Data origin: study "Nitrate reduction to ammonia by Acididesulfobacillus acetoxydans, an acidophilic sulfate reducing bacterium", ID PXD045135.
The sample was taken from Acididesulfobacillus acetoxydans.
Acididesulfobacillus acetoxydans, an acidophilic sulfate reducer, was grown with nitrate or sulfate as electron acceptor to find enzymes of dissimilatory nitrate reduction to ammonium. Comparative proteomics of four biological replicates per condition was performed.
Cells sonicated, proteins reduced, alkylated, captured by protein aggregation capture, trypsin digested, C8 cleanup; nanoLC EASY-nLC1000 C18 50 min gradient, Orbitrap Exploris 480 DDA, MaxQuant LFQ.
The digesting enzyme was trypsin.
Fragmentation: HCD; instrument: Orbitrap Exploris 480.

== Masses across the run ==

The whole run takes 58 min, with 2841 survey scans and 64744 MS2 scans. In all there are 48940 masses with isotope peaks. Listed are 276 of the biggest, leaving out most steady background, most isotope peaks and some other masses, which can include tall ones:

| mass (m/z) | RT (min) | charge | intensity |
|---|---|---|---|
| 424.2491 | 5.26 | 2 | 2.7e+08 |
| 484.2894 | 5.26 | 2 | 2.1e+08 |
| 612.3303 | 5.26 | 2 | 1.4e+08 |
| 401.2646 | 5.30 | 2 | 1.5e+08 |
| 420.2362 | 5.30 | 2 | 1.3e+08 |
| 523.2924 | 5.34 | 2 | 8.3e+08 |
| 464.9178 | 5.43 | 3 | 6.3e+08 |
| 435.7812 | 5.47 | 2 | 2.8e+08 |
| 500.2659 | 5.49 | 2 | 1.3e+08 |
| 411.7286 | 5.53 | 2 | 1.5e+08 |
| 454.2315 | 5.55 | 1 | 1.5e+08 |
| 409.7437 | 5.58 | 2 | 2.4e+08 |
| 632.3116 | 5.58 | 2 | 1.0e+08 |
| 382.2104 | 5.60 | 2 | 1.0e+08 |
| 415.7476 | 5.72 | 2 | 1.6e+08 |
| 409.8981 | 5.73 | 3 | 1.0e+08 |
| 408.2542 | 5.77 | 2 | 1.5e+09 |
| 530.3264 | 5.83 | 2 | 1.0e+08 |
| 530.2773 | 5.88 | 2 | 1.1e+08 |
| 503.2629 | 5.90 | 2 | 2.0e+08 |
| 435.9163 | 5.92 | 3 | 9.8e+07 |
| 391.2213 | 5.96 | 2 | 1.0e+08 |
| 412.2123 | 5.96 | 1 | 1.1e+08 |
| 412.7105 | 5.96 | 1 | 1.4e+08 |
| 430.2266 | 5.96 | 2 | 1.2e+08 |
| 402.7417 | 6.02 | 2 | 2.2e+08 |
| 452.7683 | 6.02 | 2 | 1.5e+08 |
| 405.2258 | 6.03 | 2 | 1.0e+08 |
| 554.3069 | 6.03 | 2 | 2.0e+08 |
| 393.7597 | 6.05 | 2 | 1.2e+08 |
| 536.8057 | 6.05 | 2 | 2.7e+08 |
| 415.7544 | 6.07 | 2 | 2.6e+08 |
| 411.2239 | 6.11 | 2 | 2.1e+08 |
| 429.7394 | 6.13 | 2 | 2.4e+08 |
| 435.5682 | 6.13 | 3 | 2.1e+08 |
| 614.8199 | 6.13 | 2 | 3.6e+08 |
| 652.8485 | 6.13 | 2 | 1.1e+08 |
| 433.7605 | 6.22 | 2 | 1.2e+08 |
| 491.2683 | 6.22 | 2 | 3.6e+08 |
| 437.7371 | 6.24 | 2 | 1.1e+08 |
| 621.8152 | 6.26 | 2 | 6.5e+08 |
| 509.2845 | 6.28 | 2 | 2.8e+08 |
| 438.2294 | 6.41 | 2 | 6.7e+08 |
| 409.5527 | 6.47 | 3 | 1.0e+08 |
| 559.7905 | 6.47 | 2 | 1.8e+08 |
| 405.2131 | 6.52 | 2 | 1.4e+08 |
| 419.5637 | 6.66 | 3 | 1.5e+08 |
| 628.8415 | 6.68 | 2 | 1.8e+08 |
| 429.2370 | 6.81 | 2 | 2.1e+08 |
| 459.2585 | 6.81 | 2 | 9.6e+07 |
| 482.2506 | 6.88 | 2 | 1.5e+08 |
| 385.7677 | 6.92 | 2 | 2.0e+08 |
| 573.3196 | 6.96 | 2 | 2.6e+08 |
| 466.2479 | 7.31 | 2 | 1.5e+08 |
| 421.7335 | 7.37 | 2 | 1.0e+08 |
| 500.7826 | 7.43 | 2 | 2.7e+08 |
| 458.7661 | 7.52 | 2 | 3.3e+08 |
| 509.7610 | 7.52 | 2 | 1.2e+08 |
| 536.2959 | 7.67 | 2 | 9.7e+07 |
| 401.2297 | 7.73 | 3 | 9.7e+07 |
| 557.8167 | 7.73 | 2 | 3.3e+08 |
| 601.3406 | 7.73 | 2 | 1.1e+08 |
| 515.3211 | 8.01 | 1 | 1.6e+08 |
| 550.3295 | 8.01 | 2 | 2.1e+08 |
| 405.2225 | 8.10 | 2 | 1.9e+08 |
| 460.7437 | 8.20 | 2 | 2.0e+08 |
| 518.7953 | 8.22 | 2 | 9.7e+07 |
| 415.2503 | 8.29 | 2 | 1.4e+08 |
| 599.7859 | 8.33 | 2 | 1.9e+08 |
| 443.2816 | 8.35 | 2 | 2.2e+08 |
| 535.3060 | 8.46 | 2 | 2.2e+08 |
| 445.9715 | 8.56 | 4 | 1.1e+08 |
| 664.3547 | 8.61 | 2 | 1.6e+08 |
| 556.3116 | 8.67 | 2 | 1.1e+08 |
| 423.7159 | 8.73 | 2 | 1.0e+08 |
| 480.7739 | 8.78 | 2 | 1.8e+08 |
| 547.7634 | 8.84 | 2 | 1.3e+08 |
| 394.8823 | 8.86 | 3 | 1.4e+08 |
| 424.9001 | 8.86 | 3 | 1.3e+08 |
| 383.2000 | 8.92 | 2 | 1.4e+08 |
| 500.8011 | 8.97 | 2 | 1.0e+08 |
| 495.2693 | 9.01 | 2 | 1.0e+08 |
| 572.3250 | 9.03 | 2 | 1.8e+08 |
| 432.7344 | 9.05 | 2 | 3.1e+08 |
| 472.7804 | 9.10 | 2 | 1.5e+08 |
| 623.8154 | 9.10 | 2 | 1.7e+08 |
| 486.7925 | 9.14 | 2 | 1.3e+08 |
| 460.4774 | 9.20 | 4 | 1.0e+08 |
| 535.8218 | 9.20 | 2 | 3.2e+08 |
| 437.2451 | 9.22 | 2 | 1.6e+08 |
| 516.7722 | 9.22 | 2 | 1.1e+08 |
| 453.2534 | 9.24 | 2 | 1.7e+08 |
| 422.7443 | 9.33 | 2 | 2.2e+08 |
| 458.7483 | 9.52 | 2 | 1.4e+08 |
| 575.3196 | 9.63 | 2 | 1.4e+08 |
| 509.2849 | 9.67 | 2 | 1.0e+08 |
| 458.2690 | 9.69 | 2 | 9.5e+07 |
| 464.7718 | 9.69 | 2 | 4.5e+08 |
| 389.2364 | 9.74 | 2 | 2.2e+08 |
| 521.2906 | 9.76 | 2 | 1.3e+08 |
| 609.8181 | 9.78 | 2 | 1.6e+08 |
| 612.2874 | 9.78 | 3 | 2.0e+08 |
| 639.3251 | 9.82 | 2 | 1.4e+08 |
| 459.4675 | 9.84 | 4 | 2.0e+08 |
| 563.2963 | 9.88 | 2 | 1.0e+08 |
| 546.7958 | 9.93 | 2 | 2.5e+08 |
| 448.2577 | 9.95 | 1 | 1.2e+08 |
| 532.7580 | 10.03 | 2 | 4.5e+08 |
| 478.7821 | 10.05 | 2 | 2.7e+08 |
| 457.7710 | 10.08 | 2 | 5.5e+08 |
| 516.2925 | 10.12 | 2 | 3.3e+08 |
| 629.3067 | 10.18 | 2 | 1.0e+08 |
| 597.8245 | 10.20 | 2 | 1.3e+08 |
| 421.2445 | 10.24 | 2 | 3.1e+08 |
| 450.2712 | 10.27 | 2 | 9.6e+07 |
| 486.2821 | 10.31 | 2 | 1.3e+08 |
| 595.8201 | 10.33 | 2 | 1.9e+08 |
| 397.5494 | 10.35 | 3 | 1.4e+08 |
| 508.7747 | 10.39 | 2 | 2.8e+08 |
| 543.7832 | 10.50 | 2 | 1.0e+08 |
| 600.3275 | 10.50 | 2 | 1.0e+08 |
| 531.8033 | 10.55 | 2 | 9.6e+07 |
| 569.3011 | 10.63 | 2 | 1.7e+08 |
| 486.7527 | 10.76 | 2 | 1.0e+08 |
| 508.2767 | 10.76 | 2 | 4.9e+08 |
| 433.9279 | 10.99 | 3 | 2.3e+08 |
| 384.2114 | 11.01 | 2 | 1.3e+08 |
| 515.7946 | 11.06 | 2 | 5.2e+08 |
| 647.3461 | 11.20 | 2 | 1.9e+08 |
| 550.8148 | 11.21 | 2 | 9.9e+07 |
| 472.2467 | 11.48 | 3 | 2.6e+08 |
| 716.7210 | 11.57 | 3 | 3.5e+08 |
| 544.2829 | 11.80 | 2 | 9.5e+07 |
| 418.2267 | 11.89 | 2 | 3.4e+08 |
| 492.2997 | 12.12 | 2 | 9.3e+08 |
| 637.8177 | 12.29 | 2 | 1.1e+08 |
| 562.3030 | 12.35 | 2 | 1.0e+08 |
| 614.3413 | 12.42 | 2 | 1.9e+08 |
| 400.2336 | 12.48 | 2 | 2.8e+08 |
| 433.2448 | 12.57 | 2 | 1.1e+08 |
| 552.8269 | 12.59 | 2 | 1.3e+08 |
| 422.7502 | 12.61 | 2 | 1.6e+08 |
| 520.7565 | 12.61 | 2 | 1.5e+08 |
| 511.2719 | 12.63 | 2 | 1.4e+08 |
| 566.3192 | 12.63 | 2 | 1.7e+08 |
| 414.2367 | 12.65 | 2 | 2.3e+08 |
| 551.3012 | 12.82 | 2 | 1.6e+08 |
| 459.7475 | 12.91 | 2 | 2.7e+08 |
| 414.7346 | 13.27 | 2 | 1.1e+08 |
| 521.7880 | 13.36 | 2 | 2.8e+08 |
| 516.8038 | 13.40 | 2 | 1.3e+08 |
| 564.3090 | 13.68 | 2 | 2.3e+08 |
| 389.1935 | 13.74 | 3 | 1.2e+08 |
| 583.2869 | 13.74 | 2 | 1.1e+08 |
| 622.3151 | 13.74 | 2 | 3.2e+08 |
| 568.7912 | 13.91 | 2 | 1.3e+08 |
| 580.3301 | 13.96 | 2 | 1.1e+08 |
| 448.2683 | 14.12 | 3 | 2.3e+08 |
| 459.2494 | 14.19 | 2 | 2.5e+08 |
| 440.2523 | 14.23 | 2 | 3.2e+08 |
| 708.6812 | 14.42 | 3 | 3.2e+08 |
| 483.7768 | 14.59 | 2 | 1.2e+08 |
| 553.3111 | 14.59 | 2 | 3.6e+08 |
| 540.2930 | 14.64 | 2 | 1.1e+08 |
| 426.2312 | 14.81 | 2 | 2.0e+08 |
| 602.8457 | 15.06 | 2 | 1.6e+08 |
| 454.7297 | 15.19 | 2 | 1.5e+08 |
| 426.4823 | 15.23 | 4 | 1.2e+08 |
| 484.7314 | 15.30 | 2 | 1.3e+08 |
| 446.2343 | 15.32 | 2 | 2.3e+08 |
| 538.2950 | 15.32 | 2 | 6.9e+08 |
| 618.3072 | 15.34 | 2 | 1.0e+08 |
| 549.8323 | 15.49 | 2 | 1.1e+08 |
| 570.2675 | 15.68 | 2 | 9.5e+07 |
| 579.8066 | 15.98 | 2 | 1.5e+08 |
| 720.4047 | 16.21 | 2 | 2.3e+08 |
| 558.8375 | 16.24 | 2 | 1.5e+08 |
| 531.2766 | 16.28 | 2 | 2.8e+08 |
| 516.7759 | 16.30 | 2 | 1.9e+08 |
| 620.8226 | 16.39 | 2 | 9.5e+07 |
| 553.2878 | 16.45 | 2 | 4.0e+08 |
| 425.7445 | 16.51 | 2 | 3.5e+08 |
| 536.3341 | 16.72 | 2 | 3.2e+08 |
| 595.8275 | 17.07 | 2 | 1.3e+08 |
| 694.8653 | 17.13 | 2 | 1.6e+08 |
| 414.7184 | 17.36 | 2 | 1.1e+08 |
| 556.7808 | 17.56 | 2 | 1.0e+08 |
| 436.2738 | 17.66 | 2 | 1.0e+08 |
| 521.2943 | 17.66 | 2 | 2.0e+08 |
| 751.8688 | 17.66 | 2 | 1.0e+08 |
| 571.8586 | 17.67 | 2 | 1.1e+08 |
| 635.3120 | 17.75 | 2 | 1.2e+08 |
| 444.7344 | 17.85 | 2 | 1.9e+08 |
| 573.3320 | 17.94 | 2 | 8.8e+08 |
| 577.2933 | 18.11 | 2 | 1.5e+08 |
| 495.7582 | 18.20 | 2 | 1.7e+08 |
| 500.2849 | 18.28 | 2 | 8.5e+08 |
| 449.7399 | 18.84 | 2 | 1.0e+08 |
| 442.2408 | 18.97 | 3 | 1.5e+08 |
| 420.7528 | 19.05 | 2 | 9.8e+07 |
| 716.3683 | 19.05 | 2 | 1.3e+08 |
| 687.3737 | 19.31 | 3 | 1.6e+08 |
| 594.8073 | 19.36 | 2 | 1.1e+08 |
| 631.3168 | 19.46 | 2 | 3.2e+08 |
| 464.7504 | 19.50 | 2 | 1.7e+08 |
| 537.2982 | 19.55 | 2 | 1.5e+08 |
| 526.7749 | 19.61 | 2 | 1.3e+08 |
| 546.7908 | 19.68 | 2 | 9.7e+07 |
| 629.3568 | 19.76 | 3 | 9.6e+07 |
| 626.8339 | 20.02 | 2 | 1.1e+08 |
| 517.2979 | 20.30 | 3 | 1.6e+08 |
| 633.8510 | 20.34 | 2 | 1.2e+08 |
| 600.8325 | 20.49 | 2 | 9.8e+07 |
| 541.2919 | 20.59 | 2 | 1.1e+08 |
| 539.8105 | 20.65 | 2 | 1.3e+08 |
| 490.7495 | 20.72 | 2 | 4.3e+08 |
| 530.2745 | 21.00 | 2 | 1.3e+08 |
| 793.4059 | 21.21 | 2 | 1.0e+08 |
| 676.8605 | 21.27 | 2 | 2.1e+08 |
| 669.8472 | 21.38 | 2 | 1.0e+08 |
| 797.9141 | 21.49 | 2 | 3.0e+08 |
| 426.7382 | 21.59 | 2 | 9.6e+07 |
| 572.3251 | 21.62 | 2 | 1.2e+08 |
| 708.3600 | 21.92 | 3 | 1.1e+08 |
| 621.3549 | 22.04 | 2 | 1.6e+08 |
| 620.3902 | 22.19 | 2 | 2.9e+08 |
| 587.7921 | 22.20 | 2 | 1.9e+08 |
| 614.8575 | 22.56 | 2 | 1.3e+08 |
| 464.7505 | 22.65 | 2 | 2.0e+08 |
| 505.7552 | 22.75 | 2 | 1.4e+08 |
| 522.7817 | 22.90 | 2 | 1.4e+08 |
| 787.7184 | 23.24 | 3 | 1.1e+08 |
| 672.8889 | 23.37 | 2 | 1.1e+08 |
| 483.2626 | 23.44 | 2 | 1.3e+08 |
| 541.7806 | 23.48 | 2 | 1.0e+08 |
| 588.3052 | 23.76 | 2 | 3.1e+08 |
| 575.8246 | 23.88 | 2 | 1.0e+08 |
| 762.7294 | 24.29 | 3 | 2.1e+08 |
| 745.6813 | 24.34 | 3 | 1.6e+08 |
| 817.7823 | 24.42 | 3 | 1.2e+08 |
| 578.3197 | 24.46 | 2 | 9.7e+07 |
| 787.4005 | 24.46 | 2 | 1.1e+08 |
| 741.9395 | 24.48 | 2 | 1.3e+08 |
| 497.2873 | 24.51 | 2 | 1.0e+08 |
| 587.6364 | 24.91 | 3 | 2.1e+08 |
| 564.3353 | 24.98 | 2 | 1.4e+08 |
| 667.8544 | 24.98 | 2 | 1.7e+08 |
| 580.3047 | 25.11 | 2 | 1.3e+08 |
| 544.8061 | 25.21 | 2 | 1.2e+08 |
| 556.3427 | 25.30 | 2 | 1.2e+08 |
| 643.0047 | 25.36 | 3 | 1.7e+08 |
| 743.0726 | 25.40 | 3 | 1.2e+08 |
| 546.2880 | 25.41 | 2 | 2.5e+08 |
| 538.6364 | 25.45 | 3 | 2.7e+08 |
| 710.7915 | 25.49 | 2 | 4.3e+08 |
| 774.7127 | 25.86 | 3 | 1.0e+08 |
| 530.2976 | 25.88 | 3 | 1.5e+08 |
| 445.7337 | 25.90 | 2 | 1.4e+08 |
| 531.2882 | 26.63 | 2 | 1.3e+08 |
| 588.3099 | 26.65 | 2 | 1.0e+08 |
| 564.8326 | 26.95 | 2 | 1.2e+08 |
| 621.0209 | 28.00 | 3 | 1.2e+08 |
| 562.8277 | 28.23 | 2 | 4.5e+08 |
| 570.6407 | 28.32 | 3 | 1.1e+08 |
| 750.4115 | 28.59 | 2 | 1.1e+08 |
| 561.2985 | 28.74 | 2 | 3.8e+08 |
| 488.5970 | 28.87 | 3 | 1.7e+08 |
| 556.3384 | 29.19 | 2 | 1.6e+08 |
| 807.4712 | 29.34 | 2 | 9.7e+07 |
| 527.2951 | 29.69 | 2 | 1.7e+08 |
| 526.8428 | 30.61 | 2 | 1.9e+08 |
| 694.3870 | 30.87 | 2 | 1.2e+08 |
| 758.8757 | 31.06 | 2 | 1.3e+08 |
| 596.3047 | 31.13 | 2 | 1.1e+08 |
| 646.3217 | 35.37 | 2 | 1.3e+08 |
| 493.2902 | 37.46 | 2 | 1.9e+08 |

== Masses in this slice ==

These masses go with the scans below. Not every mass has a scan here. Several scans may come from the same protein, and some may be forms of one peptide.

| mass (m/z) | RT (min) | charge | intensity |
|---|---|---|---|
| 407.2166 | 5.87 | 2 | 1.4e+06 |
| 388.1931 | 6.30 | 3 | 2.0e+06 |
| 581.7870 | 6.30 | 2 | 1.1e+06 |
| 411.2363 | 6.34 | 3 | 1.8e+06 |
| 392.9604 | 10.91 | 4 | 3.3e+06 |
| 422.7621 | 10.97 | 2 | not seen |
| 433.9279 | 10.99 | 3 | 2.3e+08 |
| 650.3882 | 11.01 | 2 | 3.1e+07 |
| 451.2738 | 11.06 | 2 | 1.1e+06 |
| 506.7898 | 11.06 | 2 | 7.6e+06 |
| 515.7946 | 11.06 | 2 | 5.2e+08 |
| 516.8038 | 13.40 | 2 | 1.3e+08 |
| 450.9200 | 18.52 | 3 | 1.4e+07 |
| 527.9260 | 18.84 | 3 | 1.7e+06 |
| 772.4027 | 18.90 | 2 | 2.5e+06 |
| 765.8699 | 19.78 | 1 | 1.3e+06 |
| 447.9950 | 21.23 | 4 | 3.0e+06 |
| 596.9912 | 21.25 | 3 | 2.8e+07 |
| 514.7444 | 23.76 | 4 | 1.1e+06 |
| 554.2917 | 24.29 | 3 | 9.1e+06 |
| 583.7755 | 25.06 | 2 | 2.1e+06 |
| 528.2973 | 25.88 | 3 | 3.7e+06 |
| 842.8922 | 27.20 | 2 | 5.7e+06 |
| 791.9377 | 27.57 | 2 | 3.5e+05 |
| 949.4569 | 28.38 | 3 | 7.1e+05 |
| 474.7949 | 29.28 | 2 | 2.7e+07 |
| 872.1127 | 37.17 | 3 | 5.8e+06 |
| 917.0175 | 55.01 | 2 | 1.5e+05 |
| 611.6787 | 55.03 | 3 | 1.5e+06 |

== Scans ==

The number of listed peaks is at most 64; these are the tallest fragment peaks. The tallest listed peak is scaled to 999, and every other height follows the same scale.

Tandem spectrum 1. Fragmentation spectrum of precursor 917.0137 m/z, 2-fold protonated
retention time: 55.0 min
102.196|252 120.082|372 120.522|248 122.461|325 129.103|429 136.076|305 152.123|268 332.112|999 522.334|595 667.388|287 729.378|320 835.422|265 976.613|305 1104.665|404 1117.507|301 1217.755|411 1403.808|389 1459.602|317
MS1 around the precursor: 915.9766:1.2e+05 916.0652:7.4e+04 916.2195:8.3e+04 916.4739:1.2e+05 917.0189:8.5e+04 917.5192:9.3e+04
Sequences that fit:
* TDDVANLQDLLIYVLK: 90%
Annotation:
129.103 y1-H2O
136.076 imm(Y)
332.112 b3
522.334 y4
976.613 y8
1104.665 y9
1217.755 y10

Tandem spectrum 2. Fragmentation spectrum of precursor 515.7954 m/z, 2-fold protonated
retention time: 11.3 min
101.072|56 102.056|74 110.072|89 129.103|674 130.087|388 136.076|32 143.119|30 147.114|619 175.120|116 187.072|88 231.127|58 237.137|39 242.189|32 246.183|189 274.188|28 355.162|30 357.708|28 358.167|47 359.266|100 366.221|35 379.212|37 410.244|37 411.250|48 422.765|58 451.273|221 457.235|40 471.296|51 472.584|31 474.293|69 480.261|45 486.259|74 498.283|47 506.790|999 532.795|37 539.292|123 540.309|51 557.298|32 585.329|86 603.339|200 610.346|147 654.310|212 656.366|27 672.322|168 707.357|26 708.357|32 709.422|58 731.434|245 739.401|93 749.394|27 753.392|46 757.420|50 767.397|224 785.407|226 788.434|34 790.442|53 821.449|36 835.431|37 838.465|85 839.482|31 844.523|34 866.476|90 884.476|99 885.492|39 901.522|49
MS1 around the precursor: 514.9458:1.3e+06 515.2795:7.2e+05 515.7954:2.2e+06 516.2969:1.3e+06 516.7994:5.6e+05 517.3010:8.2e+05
Sequences that fit:
* EGLKEDIVK: 99%
Annotation:
102.056 a1
129.103 y1-H2O
130.087 y1-NH3
147.114 y1
187.072 b2
242.189 int LK
246.183 y2
357.708 y6-NH3^2
359.266 y3
366.221 y6^2
410.244 b4-H2O
422.765 y7^2
451.273 y8^2
457.235 int EDIV
474.293 y4
486.259 int LKED
506.790 prec-H2O^2
557.298 b5
585.329 y5-H2O
603.339 y5
654.310 b6-H2O
672.322 b6
731.434 y6
767.397 b7-H2O
785.407 b7
844.523 y7
884.476 b8

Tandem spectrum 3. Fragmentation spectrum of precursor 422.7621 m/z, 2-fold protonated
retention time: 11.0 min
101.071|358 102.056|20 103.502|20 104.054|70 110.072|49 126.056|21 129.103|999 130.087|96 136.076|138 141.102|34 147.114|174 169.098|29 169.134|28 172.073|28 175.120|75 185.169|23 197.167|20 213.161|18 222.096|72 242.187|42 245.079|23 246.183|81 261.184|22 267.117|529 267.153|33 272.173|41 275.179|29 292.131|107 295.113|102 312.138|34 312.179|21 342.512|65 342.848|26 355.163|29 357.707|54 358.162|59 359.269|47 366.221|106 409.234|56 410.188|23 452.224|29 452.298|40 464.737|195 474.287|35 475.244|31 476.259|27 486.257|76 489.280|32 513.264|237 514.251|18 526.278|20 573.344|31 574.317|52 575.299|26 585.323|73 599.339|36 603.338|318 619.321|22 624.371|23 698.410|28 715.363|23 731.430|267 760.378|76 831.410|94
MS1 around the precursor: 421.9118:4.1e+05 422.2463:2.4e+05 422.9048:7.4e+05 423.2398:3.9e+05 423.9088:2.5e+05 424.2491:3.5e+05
Against scan 2, this peptide measures about 186.07 Da lighter. Recurring here: that scan's y1, y2, y3, y4, y5, y6 and y6^2. Moved by the same mass: that scan's b6 to 486.257 (b4 here), b7 to 599.339 (b5 here), b8 to 698.410 (b6 here).
Sequences that fit:
* LKEDIVK: 99%
Annotation:
102.056 imm(E)
129.103 y1-H2O
130.087 y1-NH3
147.114 y1
242.187 b2
246.183 y2
357.707 y6-NH3^2
358.162 int EDI
359.269 y3
366.221 y6^2
474.287 y4
486.257 b4
585.323 y5-H2O
599.339 b5
603.338 y5
698.410 b6
731.430 y6

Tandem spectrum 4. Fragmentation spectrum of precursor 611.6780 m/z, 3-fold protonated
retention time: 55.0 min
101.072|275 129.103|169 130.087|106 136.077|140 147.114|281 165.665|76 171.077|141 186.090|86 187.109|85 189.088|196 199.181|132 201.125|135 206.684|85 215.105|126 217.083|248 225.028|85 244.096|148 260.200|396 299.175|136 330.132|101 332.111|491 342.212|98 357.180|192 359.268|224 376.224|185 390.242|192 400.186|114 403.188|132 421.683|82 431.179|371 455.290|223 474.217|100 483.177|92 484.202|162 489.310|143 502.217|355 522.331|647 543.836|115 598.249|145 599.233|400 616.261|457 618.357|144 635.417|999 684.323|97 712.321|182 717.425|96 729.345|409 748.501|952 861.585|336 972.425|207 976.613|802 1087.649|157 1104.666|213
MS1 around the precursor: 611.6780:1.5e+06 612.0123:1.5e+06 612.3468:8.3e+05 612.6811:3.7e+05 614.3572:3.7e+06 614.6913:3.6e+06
Same neutral mass as scan 1, in a different charge state and at about the same time. The peaks in common include that scan's b3, y4, y8 and y9.
Sequences that fit:
* TDDVANLQDLLIYVLK: 99%
Annotation:
101.072 imm(Q)
129.103 y1-H2O
130.087 y1-NH3
136.077 imm(Y)
147.114 y1
186.090 int AN
187.109 int DV-CO
189.088 a2
215.105 int DV
217.083 b2
244.096 int QD
260.200 y2
299.175 int ANL
330.132 int DDV
332.111 b3
357.180 int LQD
359.268 y3
376.224 int IYV
390.242 int LIY
400.186 int DVAN
403.188 a4
431.179 b4
455.290 int DLLI
484.202 b5-H2O
489.310 int LIYV
502.217 b5
522.331 y4
543.836 y9-H2O^2
598.249 b6-H2O
599.233 b6-NH3
616.261 b6
635.417 y5
712.321 b7-NH3
729.345 b7
748.501 y6
861.585 y7
972.425 b9
976.613 y8
1087.649 y9-NH3
1104.666 y9

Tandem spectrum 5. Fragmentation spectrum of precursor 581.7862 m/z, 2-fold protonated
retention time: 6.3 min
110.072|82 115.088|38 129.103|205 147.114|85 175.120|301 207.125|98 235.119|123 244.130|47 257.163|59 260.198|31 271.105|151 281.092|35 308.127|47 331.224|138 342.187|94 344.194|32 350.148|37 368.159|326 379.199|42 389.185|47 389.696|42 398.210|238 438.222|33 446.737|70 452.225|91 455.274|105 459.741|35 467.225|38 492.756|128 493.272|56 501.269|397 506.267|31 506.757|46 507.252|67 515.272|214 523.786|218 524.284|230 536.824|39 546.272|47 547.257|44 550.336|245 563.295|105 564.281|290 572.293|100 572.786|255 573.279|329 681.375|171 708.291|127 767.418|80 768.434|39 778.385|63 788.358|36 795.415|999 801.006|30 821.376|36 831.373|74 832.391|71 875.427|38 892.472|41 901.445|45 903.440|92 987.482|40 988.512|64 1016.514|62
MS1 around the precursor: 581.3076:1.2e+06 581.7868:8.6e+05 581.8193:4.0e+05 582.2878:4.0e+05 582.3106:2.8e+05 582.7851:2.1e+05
Sequences that fit:
* AGGRIPENPHD: 99%
Annotation:
110.072 imm(H)
207.125 int PH-CO
235.119 int PH
271.105 y2
342.187 b4
350.148 y3-H2O
368.159 y3
389.696 b8-NH3^2
398.210 b8^2
438.222 b9-NH3^2
446.737 b9^2
455.274 b5
506.267 b10-H2O^2
506.757 b10-NH3^2
515.272 b10^2
546.272 y10^2
572.786 prec-H2O^2
573.279 prec-NH3^2
681.375 b7
708.291 y6
767.418 a8
778.385 b8-NH3
795.415 b8
821.376 y7
875.427 b9-NH3
892.472 b9

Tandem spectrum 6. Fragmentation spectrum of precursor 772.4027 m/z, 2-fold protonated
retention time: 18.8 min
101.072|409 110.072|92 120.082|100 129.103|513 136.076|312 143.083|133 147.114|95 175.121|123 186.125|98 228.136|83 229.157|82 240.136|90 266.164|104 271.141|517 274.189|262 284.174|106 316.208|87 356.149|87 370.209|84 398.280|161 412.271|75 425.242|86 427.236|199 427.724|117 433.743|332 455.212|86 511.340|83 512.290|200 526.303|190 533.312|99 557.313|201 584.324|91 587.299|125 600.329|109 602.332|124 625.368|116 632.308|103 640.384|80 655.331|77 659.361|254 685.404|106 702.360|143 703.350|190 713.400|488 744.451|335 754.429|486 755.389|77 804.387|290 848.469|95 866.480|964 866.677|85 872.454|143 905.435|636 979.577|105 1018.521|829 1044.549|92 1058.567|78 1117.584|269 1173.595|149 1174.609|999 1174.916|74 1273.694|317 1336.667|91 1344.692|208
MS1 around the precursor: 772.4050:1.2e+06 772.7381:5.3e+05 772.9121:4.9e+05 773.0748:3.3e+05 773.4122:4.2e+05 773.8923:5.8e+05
Sequences that fit:
* AAQVGVLTTANEDVR: 90%
Annotation:
101.072 imm(Q)
143.083 b2
175.121 y1
271.141 b3
274.189 y2
370.209 b4
427.236 b5
526.303 b6
632.308 y5
703.350 y6
804.387 y7
905.435 y8
1018.521 y9
1117.584 y10
1174.609 y11
1273.694 y12

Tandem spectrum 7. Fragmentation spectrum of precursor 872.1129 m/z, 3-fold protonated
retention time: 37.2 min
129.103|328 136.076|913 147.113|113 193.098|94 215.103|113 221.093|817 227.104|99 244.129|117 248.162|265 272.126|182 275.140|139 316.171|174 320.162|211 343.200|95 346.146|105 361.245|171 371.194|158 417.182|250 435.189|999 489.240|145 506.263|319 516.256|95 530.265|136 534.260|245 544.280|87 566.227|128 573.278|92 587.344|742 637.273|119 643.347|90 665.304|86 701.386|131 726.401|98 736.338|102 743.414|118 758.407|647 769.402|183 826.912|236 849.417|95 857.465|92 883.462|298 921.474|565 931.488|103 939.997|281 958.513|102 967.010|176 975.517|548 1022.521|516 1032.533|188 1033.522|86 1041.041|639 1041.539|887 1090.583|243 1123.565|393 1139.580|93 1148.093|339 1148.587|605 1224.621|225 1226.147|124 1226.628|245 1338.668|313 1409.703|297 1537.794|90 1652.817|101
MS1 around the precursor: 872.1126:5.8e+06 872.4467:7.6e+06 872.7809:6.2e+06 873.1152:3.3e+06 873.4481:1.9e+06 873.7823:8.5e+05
Sequences that fit:
* YGVDVMALLDKANTTTYGNPELTK: 99%
Annotation:
129.103 y1-H2O
136.076 imm(Y)
147.113 y1
193.098 a2
215.103 int VD
221.093 b2
227.104 int PE
244.129 int DK
248.162 y2
272.126 int GVD
316.171 int MAL
320.162 b3
346.146 int DVM
361.245 y3
371.194 y7-NH3^2
417.182 b4-H2O
435.189 b4
506.263 a5
516.256 b5-H2O
534.260 b5
587.344 y5
665.304 b6
701.386 y6
736.338 b7
758.407 y7
769.402 y14^2
826.912 y15^2
849.417 b8
883.462 y16^2
921.474 y8
931.488 y17-NH3^2
939.997 y17^2
967.010 y18-NH3^2
975.517 y18^2
1022.521 y9
1032.533 y19-NH3^2
1041.041 y19^2
1041.539 y19^2 M+1
1090.583 y20^2
1123.565 y10
1139.580 y21-NH3^2
1148.093 y21^2
1148.587 y21^2 M+1
1224.621 y11
1226.147 y23^2
1338.668 y12
1409.703 y13
1537.794 y14
1652.817 y15

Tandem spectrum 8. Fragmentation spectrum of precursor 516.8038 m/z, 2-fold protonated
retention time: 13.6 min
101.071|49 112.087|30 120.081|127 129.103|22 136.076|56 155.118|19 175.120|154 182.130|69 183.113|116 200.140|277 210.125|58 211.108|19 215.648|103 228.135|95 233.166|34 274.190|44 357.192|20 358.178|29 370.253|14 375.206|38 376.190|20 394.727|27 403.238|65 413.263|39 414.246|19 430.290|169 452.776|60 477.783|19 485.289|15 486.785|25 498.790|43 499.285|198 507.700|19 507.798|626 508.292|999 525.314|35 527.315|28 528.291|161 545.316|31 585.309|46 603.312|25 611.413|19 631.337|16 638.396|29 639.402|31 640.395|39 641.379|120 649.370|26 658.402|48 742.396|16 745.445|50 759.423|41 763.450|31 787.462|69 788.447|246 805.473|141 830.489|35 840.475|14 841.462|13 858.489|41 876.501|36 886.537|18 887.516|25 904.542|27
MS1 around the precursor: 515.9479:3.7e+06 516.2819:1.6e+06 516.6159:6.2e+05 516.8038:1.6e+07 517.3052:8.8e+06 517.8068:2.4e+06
Sequences that fit:
* QVFIDRVR: 99%
Annotation:
101.071 a1
112.087 imm(R-NH3)
120.081 imm(F)
175.120 y1
200.140 a2
210.125 b2-H2O
211.108 b2-NH3
228.135 b2
274.190 y2
357.192 b3-H2O
358.178 b3-NH3
375.206 b3
376.190 int FID
394.727 y6-NH3^2
403.238 y6^2
413.263 y3-NH3
430.290 y3
452.776 y7^2
507.798 prec-H2O^2
508.292 prec-NH3^2
527.315 y4-H2O
528.291 y4-NH3
545.316 y4
585.309 b5-H2O
603.312 b5
640.395 y5-H2O
641.379 y5-NH3
658.402 y5
742.396 b6-NH3
759.423 b6
787.462 y6-H2O
788.447 y6-NH3
805.473 y6
830.489 a7
840.475 b7-H2O
841.462 b7-NH3
858.489 b7
886.537 y7-H2O
887.516 y7-NH3
904.542 y7

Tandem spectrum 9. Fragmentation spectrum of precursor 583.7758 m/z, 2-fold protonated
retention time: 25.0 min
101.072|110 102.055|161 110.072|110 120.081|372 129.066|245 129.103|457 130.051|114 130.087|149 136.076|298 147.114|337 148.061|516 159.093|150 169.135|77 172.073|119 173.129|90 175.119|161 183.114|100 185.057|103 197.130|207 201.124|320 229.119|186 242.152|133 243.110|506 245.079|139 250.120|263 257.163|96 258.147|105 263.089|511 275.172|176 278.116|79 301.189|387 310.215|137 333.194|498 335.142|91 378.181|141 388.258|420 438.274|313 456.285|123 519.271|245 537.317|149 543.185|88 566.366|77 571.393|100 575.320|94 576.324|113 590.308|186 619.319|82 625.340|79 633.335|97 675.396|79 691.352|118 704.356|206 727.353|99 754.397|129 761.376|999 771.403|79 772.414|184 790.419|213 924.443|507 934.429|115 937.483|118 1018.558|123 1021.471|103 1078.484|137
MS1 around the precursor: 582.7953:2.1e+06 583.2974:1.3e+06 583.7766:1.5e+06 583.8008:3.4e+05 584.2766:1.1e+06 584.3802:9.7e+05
Sequences that fit:
* AGNYGNAWWK: 99%
Annotation:
101.072 a2
129.066 b2
129.103 y1-H2O
130.087 y1-NH3
136.076 imm(Y)
147.114 y1
159.093 imm(W)
243.110 b3
333.194 y2
519.271 y3
590.308 y4
704.356 y5
761.376 y6
924.443 y7
1078.484 y9-NH3

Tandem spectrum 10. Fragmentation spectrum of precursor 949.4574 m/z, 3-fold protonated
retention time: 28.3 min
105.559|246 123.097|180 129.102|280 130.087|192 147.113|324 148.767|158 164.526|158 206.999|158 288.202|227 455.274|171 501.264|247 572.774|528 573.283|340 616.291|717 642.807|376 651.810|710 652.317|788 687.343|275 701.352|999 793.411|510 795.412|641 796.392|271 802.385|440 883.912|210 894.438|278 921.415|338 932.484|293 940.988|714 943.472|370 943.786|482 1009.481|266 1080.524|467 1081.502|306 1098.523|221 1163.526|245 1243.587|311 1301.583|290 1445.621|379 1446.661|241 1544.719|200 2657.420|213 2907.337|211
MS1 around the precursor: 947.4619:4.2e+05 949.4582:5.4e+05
Sequences that fit:
* AGGRIPENPHDSAVW(+15.99)YADTAAEFEVK: 40%
* something else: 60%
Annotation:
129.102 y1-H2O
130.087 y1-NH3
147.113 y1
455.274 b5
572.774 b11^2
616.291 b12^2
642.807 b13-H2O^2
651.810 b13^2
652.317 b13^2 M+1
701.352 b14^2
793.411 y7
795.412 b8
802.385 b15^2
883.912 b16^2
943.786 prec-NH3^3
1009.481 y9
1080.524 y10
1098.523 b21^2
1243.587 y11
1544.719 y13

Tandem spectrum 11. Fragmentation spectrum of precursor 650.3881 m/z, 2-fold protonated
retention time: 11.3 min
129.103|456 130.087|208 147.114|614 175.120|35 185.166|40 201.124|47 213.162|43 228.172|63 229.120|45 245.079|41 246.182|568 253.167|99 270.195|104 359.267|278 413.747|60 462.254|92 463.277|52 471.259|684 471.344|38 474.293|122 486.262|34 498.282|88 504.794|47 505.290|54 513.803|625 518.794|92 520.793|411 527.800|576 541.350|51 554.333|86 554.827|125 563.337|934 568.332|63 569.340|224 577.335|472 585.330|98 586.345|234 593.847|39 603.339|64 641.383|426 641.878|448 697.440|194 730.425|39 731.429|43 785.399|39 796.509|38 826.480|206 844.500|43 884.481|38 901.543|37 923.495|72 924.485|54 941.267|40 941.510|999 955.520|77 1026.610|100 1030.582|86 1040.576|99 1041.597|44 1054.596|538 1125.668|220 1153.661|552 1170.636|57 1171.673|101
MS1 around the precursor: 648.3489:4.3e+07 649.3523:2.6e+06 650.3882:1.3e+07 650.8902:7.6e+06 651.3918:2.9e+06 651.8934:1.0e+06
Compared with scan 2, this peptide measures about 269.19 Da heavier. Shared peaks include that scan's y1, y2, y3, y4, y5 and y6. Moved by the same mass: that scan's b5 to 826.480 (b7 here), b6 to 941.510 (b8 here), b7 to 1054.596 (b9 here), b8 to 1153.661 (b10 here).
Sequences that fit:
* IREGLKEDIVK: 99%
Annotation:
129.103 y1-H2O
130.087 y1-NH3
147.114 y1
185.166 int IV-CO
201.124 int DI-CO
213.162 int IV
228.172 y2-H2O
229.120 int DI
245.079 int ED
246.182 y2
253.167 b2-NH3
270.195 b2
359.267 y3
413.747 b7^2
462.254 b8-H2O^2
471.259 b8^2
474.293 y4
486.262 int LKED
518.794 b9-H2O^2
527.800 b9^2
541.350 a5
568.332 b10-H2O^2
569.340 b5
577.335 b10^2
585.330 y5-H2O
593.847 y10^2
603.339 y5
641.383 prec-H2O^2
641.878 prec-NH3^2
697.440 b6
731.429 y6
826.480 b7
901.543 y8
923.495 b8-H2O
924.485 b8-NH3
941.510 b8
1030.582 y9
1054.596 b9
1125.668 a10
1153.661 b10

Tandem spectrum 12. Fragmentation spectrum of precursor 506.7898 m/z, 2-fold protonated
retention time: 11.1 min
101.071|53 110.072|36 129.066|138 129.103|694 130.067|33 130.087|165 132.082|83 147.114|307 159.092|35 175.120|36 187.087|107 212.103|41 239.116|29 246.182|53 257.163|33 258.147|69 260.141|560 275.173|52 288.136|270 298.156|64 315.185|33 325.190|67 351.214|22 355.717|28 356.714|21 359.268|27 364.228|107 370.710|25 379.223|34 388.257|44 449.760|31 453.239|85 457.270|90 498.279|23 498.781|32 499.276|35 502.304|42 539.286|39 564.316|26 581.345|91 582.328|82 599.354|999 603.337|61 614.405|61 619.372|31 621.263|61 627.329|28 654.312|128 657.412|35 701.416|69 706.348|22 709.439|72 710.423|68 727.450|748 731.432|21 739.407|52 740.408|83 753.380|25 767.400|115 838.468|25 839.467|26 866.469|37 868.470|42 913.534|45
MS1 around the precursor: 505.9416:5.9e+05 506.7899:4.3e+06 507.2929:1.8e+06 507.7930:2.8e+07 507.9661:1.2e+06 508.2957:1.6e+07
Relative to scan 2, the neutral mass is about 18.01 Da lighter. Recurring here: scan 2's y1, y2, y3, y5 and y6. Shifted by that mass: that scan's b5 to 539.286, b6 to 654.312, b7 to 767.400, b8 to 866.469.
Sequences that fit:
* (-18.01)-EGLKEDIVK: 60%
* something else: 40%
Annotation:
129.103 y1-H2O
130.087 y1-NH3
147.114 y1
246.182 y2
359.268 y3
457.270 y4-NH3
498.279 prec-NH3^2
539.286 b5
603.337 y5
654.312 b6
731.432 y6
739.407 a7
767.400 b7
838.468 a8
839.467 a8 M+1
866.469 b8

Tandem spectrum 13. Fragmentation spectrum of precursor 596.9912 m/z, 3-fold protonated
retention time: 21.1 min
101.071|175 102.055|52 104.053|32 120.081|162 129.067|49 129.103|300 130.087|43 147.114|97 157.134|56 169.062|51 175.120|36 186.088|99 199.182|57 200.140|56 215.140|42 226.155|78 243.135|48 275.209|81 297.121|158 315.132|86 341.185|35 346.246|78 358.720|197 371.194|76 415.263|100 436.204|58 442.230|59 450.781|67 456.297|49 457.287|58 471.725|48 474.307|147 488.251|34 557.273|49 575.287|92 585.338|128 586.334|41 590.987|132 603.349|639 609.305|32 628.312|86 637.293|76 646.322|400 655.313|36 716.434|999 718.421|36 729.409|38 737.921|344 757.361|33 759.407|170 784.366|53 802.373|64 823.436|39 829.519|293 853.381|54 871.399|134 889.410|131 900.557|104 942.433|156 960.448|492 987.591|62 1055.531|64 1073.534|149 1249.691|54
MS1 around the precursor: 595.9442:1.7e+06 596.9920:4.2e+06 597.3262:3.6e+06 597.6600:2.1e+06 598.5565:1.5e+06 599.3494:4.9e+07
Sequences that fit:
* EGQPKDFSAIIEQAKK: 99%
Annotation:
101.071 imm(Q)
102.055 a1
120.081 imm(F)
129.103 y1-H2O
130.087 y1-NH3
147.114 y1
169.062 b2-H2O
186.088 int GQ
200.140 int AK
215.140 int IE-CO
226.155 int PK
243.135 int IE
275.209 y2
297.121 b3-H2O
315.132 b3
341.185 int PKD
346.246 y3
358.720 y6^2
371.194 int IEQ
415.263 y7^2
436.204 b8-H2O^2
442.230 int IEQA
450.781 y8^2
456.297 y4-H2O
471.725 b9-H2O^2
474.307 y4
488.251 int PKDF
575.287 int PKDFS
585.338 y5-H2O
590.987 prec-H2O^3
603.349 y5
637.293 b6-H2O
646.322 int PKDFSA
655.313 b6
716.434 y6
729.409 y13-NH3^2
737.921 y13^2
784.366 b7-H2O
802.373 b7
829.519 y7
871.399 b8-H2O
889.410 b8
900.557 y8
942.433 b9-H2O
960.448 b9
987.591 y9
1055.531 b10-H2O
1073.534 b10
1249.691 y11

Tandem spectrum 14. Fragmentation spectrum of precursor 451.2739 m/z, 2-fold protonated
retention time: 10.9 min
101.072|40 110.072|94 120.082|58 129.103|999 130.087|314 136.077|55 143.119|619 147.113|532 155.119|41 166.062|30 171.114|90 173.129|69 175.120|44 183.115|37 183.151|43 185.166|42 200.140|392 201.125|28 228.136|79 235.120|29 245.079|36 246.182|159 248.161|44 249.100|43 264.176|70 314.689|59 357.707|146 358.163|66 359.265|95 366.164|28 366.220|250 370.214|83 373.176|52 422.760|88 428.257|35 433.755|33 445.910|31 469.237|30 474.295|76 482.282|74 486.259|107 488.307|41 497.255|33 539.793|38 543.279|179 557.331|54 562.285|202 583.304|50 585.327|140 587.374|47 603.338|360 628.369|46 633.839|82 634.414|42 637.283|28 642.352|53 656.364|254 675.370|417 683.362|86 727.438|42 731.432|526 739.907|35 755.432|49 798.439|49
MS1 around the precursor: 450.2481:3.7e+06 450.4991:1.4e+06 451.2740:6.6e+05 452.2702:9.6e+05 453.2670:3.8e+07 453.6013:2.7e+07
Relative to scan 3, the neutral mass is about 57.02 Da heavier. Recurring here: that scan's y1, y2, y3, y4, y5, y6 and y6^2. Shifted by that mass: that scan's b4 to 543.279 (b5 here), b5 to 656.364 (b6 here), b6 to 755.432 (b7 here).
Sequences that fit:
* GLKEDIVK: 99%
Annotation:
129.103 y1-H2O
130.087 y1-NH3
143.119 a2
147.113 y1
171.114 b2
245.079 int ED
246.182 y2
357.707 y6-NH3^2
358.163 int EDI
359.265 y3
366.220 y6^2
373.176 int KED
422.760 y7^2
428.257 b4
474.295 y4
486.259 int LKED
543.279 b5
585.327 y5-H2O
603.338 y5
628.369 a6
656.364 b6
727.438 a7
731.432 y6
755.432 b7

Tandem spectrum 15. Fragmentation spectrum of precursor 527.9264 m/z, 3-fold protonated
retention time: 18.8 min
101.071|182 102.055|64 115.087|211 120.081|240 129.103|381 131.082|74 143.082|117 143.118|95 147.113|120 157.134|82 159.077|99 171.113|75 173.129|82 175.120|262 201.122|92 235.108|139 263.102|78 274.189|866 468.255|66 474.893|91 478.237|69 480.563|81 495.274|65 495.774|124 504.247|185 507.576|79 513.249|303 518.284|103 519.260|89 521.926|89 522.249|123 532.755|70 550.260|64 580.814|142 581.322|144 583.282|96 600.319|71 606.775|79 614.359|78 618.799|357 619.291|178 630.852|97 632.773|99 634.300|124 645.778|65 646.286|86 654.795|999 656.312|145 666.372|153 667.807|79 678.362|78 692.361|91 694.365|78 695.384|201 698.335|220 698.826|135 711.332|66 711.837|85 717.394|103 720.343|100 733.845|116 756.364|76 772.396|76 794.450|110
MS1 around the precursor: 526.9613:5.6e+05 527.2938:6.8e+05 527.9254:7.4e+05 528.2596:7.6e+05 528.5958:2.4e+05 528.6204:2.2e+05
Sequences that fit: none found

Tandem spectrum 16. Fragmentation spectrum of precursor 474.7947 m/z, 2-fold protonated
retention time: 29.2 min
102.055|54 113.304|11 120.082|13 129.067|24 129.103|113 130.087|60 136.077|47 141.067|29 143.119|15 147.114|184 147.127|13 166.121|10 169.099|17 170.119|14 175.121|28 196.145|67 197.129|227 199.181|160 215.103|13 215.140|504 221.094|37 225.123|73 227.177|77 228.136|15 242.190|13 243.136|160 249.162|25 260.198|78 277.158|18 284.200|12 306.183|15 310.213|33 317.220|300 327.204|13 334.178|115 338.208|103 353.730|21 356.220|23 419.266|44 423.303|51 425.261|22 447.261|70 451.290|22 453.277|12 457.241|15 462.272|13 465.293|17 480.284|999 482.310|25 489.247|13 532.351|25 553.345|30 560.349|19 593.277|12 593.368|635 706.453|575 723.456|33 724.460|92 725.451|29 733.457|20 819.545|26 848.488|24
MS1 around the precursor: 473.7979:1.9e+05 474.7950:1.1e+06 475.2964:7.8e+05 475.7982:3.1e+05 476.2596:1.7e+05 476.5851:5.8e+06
Sequences that fit:
* ELLIYGLK: 99%
Annotation:
102.055 a1
129.103 y1-H2O
130.087 y1-NH3
136.077 imm(Y)
147.114 y1
199.181 int LL-CO
215.140 a2
221.094 int YG
225.123 b2-H2O
227.177 int LL
242.190 y2-H2O
243.136 b2
249.162 int IY-CO
260.198 y2
277.158 int IY
317.220 y3
334.178 int IYG
338.208 b3-H2O
353.730 y6^2
356.220 b3
447.261 int LIYG
451.290 b4-H2O
462.272 y4-H2O
480.284 y4
593.368 y5
706.453 y6
819.545 y7

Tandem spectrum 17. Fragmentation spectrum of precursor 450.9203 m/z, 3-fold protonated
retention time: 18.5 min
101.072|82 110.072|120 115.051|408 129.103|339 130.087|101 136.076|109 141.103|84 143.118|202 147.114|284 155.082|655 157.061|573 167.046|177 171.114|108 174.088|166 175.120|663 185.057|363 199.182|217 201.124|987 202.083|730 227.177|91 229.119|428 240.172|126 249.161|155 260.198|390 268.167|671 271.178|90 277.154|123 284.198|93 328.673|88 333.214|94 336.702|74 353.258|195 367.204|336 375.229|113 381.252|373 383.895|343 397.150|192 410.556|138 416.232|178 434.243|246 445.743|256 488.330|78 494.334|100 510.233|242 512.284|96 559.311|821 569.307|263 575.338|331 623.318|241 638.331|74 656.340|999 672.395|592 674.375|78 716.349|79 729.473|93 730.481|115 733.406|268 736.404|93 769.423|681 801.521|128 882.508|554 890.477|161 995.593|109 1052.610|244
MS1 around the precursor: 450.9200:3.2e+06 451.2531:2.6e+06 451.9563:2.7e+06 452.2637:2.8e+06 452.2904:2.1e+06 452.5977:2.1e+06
Sequences that fit:
* SNPGILISGHDLK: 99%
Annotation:
110.072 imm(H)
129.103 y1-H2O
130.087 y1-NH3
147.114 y1
174.088 a2
185.057 b2-NH3
202.083 b2
260.198 y2
268.167 int PGI
284.198 int GIL
328.673 y6^2
375.229 y3
381.252 int PGIL
383.895 y11^3
397.150 int SGHD
494.334 int PGILI
512.284 y4
569.307 y5
575.338 y11^2
638.331 y6-H2O
656.340 y6
769.423 y7
882.508 y8
995.593 y9
1052.610 y10

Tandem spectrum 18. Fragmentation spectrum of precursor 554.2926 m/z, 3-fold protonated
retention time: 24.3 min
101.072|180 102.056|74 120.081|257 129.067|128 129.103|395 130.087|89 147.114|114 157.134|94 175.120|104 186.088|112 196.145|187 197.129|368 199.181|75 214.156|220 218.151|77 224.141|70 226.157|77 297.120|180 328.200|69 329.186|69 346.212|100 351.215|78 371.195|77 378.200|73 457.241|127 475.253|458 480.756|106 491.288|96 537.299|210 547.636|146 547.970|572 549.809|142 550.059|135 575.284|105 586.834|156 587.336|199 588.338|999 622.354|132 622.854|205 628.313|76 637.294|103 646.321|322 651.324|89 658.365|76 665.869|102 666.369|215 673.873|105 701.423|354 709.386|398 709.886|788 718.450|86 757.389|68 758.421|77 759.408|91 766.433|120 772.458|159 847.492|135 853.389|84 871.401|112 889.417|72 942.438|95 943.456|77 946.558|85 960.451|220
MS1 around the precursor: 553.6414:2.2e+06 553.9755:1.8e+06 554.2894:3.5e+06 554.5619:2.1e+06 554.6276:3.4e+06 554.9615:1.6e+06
Against scan 13, the neutral mass is about 128.10 Da lighter. The peaks in common include that scan's b8, b9 and y1. Moved by the same mass: that scan's y3 to 218.151 (y2 here), y4 to 346.212 (y3 here), y5 to 475.253 (y4 here), y6 to 588.338 (y5 here), y7 to 701.423 (y6 here).
Sequences that fit:
* EGQPKDFSAIIEQAK: 99%
Annotation:
101.072 imm(Q)
102.056 a1
120.081 imm(F)
129.103 y1-H2O
130.087 y1-NH3
147.114 y1
218.151 y2
297.120 b3-H2O
328.200 y3-H2O
329.186 y3-NH3
346.212 y3
351.215 y6^2
371.195 int IEQ
457.241 y4-H2O
475.253 y4
575.284 int PKDFS
588.338 y5
637.294 b6-H2O
646.321 int PKDFSA
673.873 y12^2
701.423 y6
772.458 y7
871.401 b8-H2O
889.417 b8
942.438 b9-H2O
960.451 b9
Apparently also in the isolation window: QIANNAGKEGSVVVEKVLSSGK (4+, m/z 554.31): y4 378.200, y5 491.288, y7 718.450, y8 847.492, y9 946.558

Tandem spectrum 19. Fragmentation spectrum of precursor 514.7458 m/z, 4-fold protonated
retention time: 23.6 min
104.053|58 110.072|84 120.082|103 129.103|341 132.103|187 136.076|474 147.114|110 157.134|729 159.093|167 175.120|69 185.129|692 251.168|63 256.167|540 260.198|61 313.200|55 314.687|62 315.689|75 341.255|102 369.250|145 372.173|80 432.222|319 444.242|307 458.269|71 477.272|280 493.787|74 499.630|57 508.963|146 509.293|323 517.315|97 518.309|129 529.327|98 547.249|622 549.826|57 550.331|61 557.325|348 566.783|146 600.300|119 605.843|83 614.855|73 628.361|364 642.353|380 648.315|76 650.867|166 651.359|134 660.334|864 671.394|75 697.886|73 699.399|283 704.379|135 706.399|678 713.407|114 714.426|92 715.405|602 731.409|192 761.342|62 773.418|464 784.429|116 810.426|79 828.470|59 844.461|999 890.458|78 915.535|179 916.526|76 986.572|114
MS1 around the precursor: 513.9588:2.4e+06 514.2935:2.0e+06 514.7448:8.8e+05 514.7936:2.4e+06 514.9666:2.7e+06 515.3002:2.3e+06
Sequences that fit:
* YAHFAGNYGNAWWKQDK: 90%
Annotation:
110.072 imm(H)
120.082 imm(F)
129.103 y1-H2O
136.076 imm(Y)
147.114 y1
159.093 imm(W)
372.173 b3
566.783 y9^2
648.315 y10^2
704.379 y5
761.342 b7
890.458 y6
Apparently also in the isolation window: RVGMIAAIERGEKI (3+, m/z 514.97): y1 132.103, y2 260.198, b3 313.200, b4 444.242, b5 557.325, b6 628.361, b7 699.399, y6 731.409, y8 915.535, y9 986.572

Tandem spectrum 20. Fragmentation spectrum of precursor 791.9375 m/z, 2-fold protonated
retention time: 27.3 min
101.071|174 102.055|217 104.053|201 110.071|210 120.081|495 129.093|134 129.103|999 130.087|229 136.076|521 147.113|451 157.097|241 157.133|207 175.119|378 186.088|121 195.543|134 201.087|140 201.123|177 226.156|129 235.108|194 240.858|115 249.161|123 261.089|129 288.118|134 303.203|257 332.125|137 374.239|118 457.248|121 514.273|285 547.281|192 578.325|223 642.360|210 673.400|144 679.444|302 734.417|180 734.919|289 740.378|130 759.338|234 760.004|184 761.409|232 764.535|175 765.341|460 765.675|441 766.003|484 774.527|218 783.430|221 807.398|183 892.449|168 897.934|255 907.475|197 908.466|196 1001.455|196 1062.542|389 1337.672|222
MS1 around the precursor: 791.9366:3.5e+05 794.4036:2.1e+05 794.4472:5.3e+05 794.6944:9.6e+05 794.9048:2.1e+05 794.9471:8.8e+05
Sequences that fit:
* DRLYTTGVVGFAGVK: 98%
Annotation:
120.081 imm(F)
129.103 y1-H2O
130.087 y1-NH3
136.076 imm(Y)
147.113 y1
303.203 y3
374.239 y4
578.325 y6
734.417 y14^2
734.919 y14^2 M+1
783.430 prec-NH3^2
807.398 b7
1062.542 b10
1337.672 b13

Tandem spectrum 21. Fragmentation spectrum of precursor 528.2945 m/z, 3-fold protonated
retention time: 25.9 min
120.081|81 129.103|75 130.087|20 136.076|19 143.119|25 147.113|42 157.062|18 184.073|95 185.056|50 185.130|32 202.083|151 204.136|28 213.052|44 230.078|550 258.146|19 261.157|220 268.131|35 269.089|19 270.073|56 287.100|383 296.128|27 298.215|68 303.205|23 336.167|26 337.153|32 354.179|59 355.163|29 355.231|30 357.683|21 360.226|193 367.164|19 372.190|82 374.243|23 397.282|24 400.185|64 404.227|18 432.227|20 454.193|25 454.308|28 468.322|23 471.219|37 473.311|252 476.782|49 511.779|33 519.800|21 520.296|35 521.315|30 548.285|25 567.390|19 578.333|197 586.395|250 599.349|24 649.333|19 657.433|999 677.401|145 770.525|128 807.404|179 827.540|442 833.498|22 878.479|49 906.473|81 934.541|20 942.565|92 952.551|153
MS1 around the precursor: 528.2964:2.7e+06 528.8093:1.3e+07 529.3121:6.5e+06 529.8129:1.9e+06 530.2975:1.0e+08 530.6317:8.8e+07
Same neutral mass as scan 20, at another charge. Shared peaks include that scan's b7, y1, y3, y4 and y6.
Sequences that fit:
* DRLYTTGVVGFAGVK: 99%
Annotation:
120.081 imm(F)
129.103 y1-H2O
130.087 y1-NH3
136.076 imm(Y)
147.113 y1
261.157 y5^2
303.205 y3
374.243 y4
521.315 y5
548.285 b4
578.333 y6
649.333 b5
677.401 y7
807.404 b7
833.498 y9
878.479 a8
906.473 b8
934.541 y10
Apparently also in the isolation window: NDGIAILVGGK (2+, m/z 528.81): y2 204.136, b2 230.078, b3 287.100, y4 360.226, b4 400.185, b5 471.219, y5 473.311, y6 586.395, y7 657.433, y9 827.540, y10 942.565

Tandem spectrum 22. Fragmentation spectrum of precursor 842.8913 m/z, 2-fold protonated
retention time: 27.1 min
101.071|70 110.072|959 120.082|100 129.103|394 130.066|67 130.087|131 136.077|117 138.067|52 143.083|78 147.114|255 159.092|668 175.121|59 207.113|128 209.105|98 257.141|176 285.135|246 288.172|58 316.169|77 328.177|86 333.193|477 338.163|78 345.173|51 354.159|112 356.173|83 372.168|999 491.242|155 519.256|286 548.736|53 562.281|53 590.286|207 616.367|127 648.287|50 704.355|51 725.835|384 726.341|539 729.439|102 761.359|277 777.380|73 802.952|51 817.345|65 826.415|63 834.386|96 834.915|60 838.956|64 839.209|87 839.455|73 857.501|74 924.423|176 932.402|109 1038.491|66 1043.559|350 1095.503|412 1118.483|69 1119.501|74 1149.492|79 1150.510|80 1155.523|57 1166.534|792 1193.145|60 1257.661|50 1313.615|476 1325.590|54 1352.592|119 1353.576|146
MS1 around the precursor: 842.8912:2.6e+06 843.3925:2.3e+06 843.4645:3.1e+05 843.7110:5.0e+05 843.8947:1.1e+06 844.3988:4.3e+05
Compared with scan 19, the neutral mass is about 371.19 Da lighter. Recurring here: scan 19's b3 and y1. Shifted by that mass: scan 19's y5 to 333.193 (y2 here).
Sequences that fit:
* YAHFAGNYGNAWWK: 99%
Annotation:
110.072 imm(H)
120.082 imm(F)
129.103 y1-H2O
130.087 y1-NH3
136.077 imm(Y)
147.114 y1
159.092 imm(W)
207.113 a2
209.105 int AH
257.141 int HF-CO
285.135 int HF
316.169 y2-NH3
333.193 y2
354.159 b3-H2O
356.173 int AHF
372.168 b3
704.355 y5
725.835 y12^2
726.341 y12^2 M+1
761.359 y6
834.386 prec-NH3^2
924.423 y7
1038.491 y8
1095.503 y9
1149.492 b11-NH3
1166.534 y10
1313.615 y11
1352.592 b12

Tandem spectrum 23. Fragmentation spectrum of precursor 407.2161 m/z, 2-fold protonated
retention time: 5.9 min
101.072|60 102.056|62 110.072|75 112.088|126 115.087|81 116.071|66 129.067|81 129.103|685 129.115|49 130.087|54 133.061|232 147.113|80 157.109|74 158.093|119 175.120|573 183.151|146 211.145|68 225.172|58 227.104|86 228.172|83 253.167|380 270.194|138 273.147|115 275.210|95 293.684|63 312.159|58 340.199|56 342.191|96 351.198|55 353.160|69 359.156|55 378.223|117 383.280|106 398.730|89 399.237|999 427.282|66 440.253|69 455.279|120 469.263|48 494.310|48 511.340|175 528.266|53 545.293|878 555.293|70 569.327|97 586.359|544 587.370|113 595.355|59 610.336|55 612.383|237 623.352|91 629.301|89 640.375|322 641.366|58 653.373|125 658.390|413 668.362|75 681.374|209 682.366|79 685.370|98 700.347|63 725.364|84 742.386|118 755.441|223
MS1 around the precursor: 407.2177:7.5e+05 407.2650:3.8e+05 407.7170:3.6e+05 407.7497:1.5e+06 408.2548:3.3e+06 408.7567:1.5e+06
Relative to scan 5, the neutral mass is about 349.14 Da lighter. The peaks in common include scan 5's b4, b5 and b7. Moved by the same mass: scan 5's y6 to 359.156 (y3 here).
Sequences that fit:
* AGGRIPEN: 60%
* something else: 40%
Annotation:
101.072 a2
102.056 imm(E)
112.088 imm(R-NH3)
129.067 b2
129.115 imm(R)
133.061 y1
158.093 a3
342.191 b4
359.156 y3
427.282 a5
455.279 b5
610.336 y5-H2O
653.373 a7
681.374 b7
685.370 y6
725.364 y7-NH3
742.386 y7

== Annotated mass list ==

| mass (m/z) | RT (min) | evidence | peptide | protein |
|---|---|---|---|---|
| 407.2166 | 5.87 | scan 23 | AGGRIPEN (uncertain) | hcp, if the peptide is right |
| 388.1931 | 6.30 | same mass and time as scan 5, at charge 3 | AGGRIPENPHD | hcp |
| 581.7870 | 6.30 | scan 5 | AGGRIPENPHD | hcp |
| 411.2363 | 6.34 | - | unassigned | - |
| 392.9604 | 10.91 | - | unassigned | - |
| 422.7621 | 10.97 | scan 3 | LKEDIVK | hcp |
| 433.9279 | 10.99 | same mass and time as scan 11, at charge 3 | IREGLKEDIVK | hcp |
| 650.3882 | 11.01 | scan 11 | IREGLKEDIVK | hcp |
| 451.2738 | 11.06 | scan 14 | GLKEDIVK | hcp |
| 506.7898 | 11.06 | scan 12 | (-18.01)-EGLKEDIVK (uncertain) | hcp, if the peptide is right |
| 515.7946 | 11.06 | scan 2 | EGLKEDIVK | hcp |
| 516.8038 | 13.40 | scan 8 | QVFIDRVR | hcp |
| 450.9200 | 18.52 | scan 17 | SNPGILISGHDLK | hcp |
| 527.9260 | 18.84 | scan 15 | unassigned | - |
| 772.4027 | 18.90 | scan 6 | AAQVGVLTTANEDVR | hcp |
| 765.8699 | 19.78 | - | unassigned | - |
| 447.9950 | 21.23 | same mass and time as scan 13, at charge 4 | EGQPKDFSAIIEQAKK | hcp |
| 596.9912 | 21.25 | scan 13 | EGQPKDFSAIIEQAKK | hcp |
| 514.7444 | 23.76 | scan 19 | YAHFAGNYGNAWWKQDK | hcp |
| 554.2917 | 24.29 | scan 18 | EGQPKDFSAIIEQAK | hcp |
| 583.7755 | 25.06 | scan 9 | AGNYGNAWWK | hcp |
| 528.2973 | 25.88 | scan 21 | DRLYTTGVVGFAGVK | hcp |
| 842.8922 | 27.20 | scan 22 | YAHFAGNYGNAWWK | hcp |
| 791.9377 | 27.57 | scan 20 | DRLYTTGVVGFAGVK | hcp |
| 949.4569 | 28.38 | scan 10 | AGGRIPENPHDSAVW(+15.99)YADTAAEFEVK (only a guess) | hcp, if the peptide is right |
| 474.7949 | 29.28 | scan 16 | ELLIYGLK | hcp |
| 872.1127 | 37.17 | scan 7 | YGVDVMALLDKANTTTYGNPELTK | hcp |
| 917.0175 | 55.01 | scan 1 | TDDVANLQDLLIYVLK | hcp |
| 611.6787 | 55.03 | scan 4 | TDDVANLQDLLIYVLK | hcp |

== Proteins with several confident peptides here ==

- Scans 1, 2, 3, 4, 5, 6, 7, 8, 9, 11, 13, 14, 16, 17, 18, 19, 20, 21 and 22: 17 peptides of Hydroxylamine reductase (hcp, A0A8S0W699). These scans cover residues 26-41, 80-87, 92-113, 129-143, 147-154, 204-227, 234-246, 280-296, 321-335 and 342-357 of its 549 residues. Scans 10, 12 and 23 may belong here too.